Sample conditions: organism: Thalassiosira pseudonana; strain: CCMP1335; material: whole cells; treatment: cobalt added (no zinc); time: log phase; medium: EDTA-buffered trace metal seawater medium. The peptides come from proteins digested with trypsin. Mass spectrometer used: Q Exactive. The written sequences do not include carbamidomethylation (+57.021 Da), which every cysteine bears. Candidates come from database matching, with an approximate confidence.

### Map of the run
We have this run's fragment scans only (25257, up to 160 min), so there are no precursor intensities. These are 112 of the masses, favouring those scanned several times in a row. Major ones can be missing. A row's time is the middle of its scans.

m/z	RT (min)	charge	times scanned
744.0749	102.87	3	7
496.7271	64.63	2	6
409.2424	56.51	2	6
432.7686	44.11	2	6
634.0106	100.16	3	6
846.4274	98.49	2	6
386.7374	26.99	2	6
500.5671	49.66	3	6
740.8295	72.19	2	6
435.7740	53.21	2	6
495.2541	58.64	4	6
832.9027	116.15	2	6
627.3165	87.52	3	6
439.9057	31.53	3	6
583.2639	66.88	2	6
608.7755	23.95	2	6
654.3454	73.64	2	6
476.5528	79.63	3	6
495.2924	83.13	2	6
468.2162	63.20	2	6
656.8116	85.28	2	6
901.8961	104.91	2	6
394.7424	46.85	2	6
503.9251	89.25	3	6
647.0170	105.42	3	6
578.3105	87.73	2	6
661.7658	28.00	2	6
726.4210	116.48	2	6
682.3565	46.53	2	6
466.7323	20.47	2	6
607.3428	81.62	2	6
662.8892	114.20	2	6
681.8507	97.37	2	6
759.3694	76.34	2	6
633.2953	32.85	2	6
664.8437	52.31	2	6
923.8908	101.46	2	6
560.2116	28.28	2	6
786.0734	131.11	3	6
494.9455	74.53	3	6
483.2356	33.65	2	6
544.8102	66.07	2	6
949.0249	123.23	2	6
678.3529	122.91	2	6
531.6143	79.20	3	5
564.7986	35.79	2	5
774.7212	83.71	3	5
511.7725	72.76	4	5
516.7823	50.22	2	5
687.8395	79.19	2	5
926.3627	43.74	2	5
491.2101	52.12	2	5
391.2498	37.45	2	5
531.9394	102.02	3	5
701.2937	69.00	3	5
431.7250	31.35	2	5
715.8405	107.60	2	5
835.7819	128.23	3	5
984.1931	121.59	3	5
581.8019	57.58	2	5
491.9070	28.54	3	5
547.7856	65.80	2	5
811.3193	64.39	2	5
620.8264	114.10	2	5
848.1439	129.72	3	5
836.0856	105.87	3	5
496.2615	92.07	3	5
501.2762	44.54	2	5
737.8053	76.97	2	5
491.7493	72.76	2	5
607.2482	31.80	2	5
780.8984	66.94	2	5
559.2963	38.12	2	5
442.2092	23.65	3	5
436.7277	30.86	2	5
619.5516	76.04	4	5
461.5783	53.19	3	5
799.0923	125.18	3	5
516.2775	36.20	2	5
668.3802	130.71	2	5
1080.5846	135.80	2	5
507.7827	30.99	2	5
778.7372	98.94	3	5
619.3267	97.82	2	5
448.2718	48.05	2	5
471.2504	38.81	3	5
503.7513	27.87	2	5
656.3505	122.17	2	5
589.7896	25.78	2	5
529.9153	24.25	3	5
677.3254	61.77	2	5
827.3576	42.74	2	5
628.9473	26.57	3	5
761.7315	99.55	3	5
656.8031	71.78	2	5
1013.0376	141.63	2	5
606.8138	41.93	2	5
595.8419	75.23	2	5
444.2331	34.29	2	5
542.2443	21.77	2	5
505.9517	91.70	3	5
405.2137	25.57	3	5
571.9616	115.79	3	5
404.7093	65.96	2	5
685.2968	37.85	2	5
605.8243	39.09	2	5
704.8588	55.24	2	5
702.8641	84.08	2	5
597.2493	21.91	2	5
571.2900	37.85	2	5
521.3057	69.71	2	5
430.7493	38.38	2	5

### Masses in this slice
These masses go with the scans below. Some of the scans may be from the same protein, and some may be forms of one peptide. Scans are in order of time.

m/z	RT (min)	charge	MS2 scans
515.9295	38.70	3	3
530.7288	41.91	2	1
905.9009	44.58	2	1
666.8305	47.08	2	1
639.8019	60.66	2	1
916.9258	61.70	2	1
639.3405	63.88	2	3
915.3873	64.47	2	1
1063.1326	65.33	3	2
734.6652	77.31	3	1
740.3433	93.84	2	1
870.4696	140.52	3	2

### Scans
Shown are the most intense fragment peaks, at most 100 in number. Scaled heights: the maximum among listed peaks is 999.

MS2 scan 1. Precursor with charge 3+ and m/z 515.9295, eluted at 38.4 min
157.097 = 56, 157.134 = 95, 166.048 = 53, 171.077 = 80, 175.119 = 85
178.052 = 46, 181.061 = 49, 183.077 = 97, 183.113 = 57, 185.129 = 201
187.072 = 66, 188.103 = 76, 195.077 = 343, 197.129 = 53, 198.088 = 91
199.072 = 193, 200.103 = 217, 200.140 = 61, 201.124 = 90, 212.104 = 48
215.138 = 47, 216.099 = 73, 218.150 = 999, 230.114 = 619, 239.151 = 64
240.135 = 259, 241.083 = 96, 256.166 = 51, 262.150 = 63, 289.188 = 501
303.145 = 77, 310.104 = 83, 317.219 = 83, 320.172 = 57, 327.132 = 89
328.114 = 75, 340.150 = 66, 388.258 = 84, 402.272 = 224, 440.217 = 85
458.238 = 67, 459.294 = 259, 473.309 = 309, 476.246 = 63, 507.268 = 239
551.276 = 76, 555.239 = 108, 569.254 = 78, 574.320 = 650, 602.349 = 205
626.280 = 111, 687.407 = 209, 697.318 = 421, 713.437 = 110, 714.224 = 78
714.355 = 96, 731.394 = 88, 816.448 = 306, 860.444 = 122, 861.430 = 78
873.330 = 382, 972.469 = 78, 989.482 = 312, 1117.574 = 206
Rank 1: TQAQKEEEEALAAK
Reliability: 0.99
Assignments: 218.150 [y2], 289.188 [y3], 402.272 [y4], 473.309 [y5], 602.349 [y6], 731.394 [y7], 860.444 [y8], 989.482 [y9], 1117.574 [y10], 230.114 [b2], 200.140 [y2-H2O], 201.124 [y2-NH3], 212.104 [b2-H2O], 256.166 [internal-ALA]

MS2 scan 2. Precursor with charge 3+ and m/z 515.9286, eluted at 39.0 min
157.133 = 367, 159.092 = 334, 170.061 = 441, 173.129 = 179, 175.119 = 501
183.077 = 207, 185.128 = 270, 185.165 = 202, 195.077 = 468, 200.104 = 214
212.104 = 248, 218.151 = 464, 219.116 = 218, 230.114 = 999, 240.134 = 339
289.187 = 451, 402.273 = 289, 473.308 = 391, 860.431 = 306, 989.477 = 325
Same precursor as scan 1. The peaks in common include scan 1's b2, y2, y3, y4, y5, y8 and y9.
Rank 1: TQAQKEEEEALAAK
Reliability: 0.99
Assignments: 218.151 [y2], 289.187 [y3], 402.273 [y4], 473.308 [y5], 860.431 [y8], 989.477 [y9], 230.114 [b2], 212.104 [b2-H2O], 157.133 [internal-AL-CO], 185.128 [internal-AL], 200.104 [internal-QA]

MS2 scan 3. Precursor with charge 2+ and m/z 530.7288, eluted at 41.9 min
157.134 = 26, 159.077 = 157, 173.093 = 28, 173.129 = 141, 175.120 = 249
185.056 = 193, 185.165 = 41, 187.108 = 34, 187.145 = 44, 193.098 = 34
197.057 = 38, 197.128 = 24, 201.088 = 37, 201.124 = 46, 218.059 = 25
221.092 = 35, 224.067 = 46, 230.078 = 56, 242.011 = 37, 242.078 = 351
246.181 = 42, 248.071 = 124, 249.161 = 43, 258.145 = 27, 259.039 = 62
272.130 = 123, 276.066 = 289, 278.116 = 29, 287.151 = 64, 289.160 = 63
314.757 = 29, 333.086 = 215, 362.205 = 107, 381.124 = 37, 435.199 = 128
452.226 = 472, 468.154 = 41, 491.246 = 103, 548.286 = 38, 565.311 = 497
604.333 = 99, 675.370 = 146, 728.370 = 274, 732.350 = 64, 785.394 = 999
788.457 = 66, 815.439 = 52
Rank 1: DCGYIYNR
Reliability: 0.99
Assignments: 175.120 [y1], 289.160 [y2], 452.226 [y3], 565.311 [y4], 728.370 [y5], 785.394 [y6], 276.066 [b2], 333.086 [b3], 435.199 [y3-NH3], 548.286 [y4-NH3], 248.071 [a2], 193.098 [internal-GY-CO], 218.059 [internal-CG], 221.092 [internal-GY], 278.116 [internal-YN], 381.124 [internal-CGY]

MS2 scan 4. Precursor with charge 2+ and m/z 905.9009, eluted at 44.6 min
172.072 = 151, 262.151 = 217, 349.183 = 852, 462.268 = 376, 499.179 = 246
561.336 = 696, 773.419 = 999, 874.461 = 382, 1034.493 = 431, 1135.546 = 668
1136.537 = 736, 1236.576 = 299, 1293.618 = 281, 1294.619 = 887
Rank 1: ESGNEGTTCTPDVISSR via the M+1 peak
Reliability: 0.99
Assignments: 262.151 [y2], 349.183 [y3], 462.268 [y4], 561.336 [y5], 773.419 [y7], 874.461 [y8], 1034.493 [y9], 1135.546 [y10], 1236.576 [y11], 1293.618 [y12], 499.179 [b5-H2O], 172.072 [internal-GN], 1294.619 [y12 M+1]

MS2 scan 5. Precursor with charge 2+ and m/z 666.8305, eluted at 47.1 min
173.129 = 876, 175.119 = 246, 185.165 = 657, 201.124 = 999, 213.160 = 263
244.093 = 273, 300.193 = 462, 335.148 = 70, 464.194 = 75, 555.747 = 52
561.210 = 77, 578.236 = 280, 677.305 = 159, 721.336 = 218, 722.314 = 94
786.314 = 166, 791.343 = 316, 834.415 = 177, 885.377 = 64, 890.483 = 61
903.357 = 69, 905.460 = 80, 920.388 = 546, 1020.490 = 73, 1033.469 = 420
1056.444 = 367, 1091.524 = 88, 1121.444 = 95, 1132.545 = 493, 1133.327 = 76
Rank 1: TVVIENVNECR
Reliability: 0.99
Assignments: 175.119 [y1], 335.148 [y2], 464.194 [y3], 578.236 [y4], 677.305 [y5], 791.343 [y6], 920.388 [y7], 1033.469 [y8], 1132.545 [y9], 201.124 [b2], 300.193 [b3], 561.210 [y4-NH3], 903.357 [y7-NH3], 173.129 [a2], 185.165 [internal-VI-CO], 213.160 [internal-VI], 244.093 [internal-EN]

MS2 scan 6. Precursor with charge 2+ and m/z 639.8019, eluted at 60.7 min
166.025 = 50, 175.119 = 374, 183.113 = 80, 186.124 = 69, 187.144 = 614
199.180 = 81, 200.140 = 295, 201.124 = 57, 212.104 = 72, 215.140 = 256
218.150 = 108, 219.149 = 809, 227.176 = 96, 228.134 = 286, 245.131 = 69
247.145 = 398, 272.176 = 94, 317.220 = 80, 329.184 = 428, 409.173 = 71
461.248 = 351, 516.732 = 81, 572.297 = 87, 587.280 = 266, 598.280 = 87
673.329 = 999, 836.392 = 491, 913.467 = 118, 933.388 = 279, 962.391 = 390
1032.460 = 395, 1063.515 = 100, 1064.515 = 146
Rank 1: no peptide assigned

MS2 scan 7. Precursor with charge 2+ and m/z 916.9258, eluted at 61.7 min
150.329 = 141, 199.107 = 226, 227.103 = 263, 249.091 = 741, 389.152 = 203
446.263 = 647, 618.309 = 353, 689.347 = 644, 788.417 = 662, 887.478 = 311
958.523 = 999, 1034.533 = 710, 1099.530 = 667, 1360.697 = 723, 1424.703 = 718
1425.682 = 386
Rank 1: AGSSGDEDGVAVVAGDGLEK
Reliability: 0.90
Assignments: 446.263 [y4], 618.309 [y6], 689.347 [y7], 788.417 [y8], 887.478 [y9], 958.523 [y10]

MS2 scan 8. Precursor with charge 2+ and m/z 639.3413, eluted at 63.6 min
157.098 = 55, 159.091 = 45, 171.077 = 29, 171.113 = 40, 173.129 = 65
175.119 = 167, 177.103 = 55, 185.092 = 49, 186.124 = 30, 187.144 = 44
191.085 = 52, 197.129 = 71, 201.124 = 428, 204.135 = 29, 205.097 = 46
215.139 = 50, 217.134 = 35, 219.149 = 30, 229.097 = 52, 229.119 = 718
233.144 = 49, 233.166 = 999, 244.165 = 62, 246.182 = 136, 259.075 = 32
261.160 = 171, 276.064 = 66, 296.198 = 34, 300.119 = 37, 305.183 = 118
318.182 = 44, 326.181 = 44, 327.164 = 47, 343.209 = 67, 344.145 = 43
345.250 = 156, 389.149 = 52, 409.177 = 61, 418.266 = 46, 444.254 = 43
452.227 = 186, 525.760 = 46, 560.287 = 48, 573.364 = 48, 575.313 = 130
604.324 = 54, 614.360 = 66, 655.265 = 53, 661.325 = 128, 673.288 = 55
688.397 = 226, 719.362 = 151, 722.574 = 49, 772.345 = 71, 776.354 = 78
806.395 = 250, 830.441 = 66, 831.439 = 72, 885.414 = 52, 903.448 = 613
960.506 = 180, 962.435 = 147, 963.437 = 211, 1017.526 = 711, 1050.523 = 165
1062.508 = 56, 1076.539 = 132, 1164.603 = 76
Rank 1: LFGGSQDEVVVK
Reliability: 0.99
Assignments: 246.182 [y2], 345.250 [y3], 573.364 [y5], 688.397 [y6], 960.506 [y9], 1017.526 [y10], 1164.603 [y11], 261.160 [b2], 318.182 [b3], 233.166 [a2], 344.145 [internal-DEV]

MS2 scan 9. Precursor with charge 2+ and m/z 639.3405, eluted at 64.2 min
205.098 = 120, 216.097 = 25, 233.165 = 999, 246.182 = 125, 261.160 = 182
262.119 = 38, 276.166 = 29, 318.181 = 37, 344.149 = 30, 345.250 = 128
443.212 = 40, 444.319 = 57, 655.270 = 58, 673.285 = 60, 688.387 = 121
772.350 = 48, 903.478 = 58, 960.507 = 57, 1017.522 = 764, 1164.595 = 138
The same precursor as scan 8. The peaks in common include scan 8's b2, b3, y2, y3, y6, y9, y10 and y11.
Rank 1: LFGGSQDEVVVK
Reliability: 0.99
Assignments: 246.182 [y2], 345.250 [y3], 444.319 [y4], 688.387 [y6], 903.478 [y8], 960.507 [y9], 1017.522 [y10], 1164.595 [y11], 261.160 [b2], 318.181 [b3], 233.165 [a2], 205.098 [internal-FG], 216.097 [internal-SQ], 262.119 [internal-FGG], 344.149 [internal-DEV], 443.212 [internal-DEVV]

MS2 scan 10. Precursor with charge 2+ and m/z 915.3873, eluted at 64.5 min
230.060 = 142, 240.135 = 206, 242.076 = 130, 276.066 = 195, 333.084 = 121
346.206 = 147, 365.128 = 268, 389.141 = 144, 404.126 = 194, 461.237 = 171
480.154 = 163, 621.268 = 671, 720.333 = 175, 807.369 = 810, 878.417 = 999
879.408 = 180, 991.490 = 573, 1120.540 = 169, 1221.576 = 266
Rank 1: FGCDETELASVCDQAK
Reliability: 0.99
Assignments: 346.206 [y3], 461.237 [y4], 621.268 [y5], 720.333 [y6], 807.369 [y7], 878.417 [y8], 991.490 [y9], 1120.540 [y10], 1221.576 [y11], 365.128 [b3], 480.154 [b4], 276.066 [internal-CD], 333.084 [internal-GCD], 404.126 [internal-CDQ]

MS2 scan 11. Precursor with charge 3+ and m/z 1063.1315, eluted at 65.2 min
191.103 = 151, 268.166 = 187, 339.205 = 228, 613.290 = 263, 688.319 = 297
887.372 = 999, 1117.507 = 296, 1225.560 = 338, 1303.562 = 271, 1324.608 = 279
Rank 1: KEEGGDEAAPVAAVEGGEGMADGDEKPAAEETA
Reliability: 0.60
Other candidates: another sequence or form (prob. 0.40)
Assignments: 191.103 [y2], 688.319 [y7], 1117.507 [y11], 1303.562 [y13], 887.372 [b9], 1225.560 [b13], 613.290 [b13^2], 268.166 [internal-APV], 339.205 [internal-AAPV]

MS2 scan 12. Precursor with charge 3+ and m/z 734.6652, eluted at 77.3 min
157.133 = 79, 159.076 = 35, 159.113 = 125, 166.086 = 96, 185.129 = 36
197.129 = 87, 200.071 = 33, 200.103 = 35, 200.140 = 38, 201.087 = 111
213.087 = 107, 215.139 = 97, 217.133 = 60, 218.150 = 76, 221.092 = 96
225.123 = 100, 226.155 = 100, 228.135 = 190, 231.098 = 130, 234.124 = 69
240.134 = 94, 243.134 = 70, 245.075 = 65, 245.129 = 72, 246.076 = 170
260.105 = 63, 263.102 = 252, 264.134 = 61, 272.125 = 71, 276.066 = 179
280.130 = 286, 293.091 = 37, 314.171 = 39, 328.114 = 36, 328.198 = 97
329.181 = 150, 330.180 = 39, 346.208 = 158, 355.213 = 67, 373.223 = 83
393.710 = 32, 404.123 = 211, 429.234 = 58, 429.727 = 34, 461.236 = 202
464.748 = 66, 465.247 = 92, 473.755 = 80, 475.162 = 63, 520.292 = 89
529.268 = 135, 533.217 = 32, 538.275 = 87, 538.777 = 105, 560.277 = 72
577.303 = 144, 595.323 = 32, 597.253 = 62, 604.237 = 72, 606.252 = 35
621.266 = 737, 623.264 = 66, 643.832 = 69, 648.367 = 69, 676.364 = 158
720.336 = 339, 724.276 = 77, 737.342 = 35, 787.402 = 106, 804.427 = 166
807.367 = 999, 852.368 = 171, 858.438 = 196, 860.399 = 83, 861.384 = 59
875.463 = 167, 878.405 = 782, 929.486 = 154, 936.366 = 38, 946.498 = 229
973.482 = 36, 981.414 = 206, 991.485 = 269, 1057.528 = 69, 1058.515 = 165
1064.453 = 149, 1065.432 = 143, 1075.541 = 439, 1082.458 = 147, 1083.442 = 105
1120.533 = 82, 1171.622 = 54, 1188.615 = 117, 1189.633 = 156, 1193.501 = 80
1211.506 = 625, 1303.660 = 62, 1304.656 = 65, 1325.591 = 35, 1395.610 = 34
Relative to scan 10, this peptide measures about 372.21 Da heavier. Recurring here: scan 10's y3, y4, y5, y6, y7, y8, y9 and y10. Shifted by that mass: scan 10's b3 to 737.342 (b6 here), b4 to 852.368 (b7 here).
Rank 1: KPFFGCDETELASVCDQAK
Reliability: 0.99
Assignments: 218.150 [y2], 346.208 [y3], 461.236 [y4], 621.266 [y5], 720.336 [y6], 807.367 [y7], 878.405 [y8], 991.485 [y9], 1120.533 [y10], 226.155 [b2], 373.223 [b3], 520.292 [b4], 737.342 [b6], 852.368 [b7], 981.414 [b8], 1082.458 [b9], 1211.506 [b10], 606.252 [b10^2], 200.140 [y2-H2O], 328.198 [y3-H2O], 329.181 [y3-NH3], 604.237 [y5-NH3], 860.399 [y8-H2O], 861.384 [y8-NH3], 973.482 [y9-H2O], 355.213 [b3-H2O], 1064.453 [b9-H2O], 1065.432 [b9-NH3], 533.217 [b9-NH3^2], 1193.501 [b10-H2O], 597.253 [b10-H2O^2], 157.133 [internal-LA-CO], 159.076 [internal-AS], 185.129 [internal-LA], 200.103 [internal-QA], 213.087 [internal-ET-H2O], 215.139 [internal-EL-CO], 217.133 [internal-PF-CO], 225.123 [internal-EL-H2O], 231.098 [internal-ET], 243.134 [internal-EL], 245.075 [internal-DE], 245.129 [internal-PF], 260.105 [internal-VC], 276.066 [internal-CD], 314.171 [internal-ELA], 404.123 [internal-CDQ], 475.162 [internal-CDQA], 724.276 [internal-PFFGCD]

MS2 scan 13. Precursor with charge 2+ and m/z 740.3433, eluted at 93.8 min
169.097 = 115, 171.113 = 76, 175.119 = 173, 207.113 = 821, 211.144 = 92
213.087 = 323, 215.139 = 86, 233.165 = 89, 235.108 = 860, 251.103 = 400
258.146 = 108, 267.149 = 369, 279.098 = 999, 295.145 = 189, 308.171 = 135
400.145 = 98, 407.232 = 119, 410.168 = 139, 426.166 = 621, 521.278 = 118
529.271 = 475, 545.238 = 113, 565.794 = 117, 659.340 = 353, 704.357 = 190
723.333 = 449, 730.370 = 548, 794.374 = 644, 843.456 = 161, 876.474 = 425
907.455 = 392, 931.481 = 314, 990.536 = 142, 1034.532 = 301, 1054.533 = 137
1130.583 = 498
Rank 1: YDFFLASDNM(+15.99)IK
Reliability: 0.99
Assignments: 407.232 [y3], 521.278 [y4], 723.333 [y6], 794.374 [y7], 907.455 [y8], 1054.533 [y9], 279.098 [b2], 426.166 [b3], 659.340 [y6-CH4SO], 730.370 [y7-CH4SO], 843.456 [y8-CH4SO], 251.103 [a2], 410.168 [internal-DFF]

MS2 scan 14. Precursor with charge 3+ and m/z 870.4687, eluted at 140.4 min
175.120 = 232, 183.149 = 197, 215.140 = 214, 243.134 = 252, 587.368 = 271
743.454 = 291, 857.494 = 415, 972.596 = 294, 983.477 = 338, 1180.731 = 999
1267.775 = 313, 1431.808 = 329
Rank 1: LEALNPTEDPVYSPLLNGVWILR
Reliability: 0.90
Assignments: 175.120 [y1], 587.368 [y4], 743.454 [y6], 857.494 [y7], 1180.731 [y10], 1267.775 [y11], 243.134 [b2], 983.477 [b9], 215.140 [a2]

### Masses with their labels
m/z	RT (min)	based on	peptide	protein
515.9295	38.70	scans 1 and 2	TQAQKEEEEALAAK	Rubredoxin-like domain-containing protein (B8BU96)
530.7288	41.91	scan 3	DCGYIYNR	Rubredoxin-like domain-containing protein (B8BU96)
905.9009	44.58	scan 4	ESGNEGTTCTPDVISSR via the M+1 peak	EGF-like domain-containing protein (B8BSL1)
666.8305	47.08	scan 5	TVVIENVNECR	EGF-like domain-containing protein (B8BSL1)
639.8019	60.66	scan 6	unknown	-
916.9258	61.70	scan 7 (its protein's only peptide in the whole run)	AGSSGDEDGVAVVAGDGLEK	Uncharacterized protein (B8BV07) (rests on one peptide)
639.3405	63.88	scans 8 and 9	LFGGSQDEVVVK	phosphatidyl-N-methylethanolamine N-methyltransferase (B5YMK1)
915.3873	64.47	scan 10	FGCDETELASVCDQAK	Uncharacterized protein (B8BYK1)
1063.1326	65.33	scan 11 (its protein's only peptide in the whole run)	KEEGGDEAAPVAAVEGGEGMADGDEKPAAEETA (uncertain)	Chromatin target of PRMT1 protein C-terminal domain-containing protein (B8BSG9), if the peptide is right (rests on one peptide)
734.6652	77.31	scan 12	KPFFGCDETELASVCDQAK	Uncharacterized protein (B8BYK1)
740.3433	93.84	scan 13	YDFFLASDNM(+15.99)IK	RPL1
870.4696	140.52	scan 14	LEALNPTEDPVYSPLLNGVWILR	phosphatidyl-N-methylethanolamine N-methyltransferase (B5YMK1)

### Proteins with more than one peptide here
- Scans 1, 2 and 3: 2 peptides of Rubredoxin-like domain-containing protein (THAPSDRAFT_21261, B8BU96, Thalassiosira pseudonana). These scans cover residues 51-64 and 74-81 of its 149 residues.
- Scans 4 and 5: 2 peptides of EGF-like domain-containing protein (THAPSDRAFT_2021, B8BSL1, Thalassiosira pseudonana). These scans cover residues 482-492 and 794-810 of its 987 residues.
- Scans 8, 9 and 14: 2 peptides of phosphatidyl-N-methylethanolamine N-methyltransferase (THAPS_6817, B5YMK1, Thalassiosira pseudonana). These scans cover residues 118-140 and 208-219 of its 526 residues.
- Scans 10 and 12: 2 peptides of Uncharacterized protein (THAPSDRAFT_21887, B8BYK1, Thalassiosira pseudonana). These scans cover residues 199-217 of its 269 residues.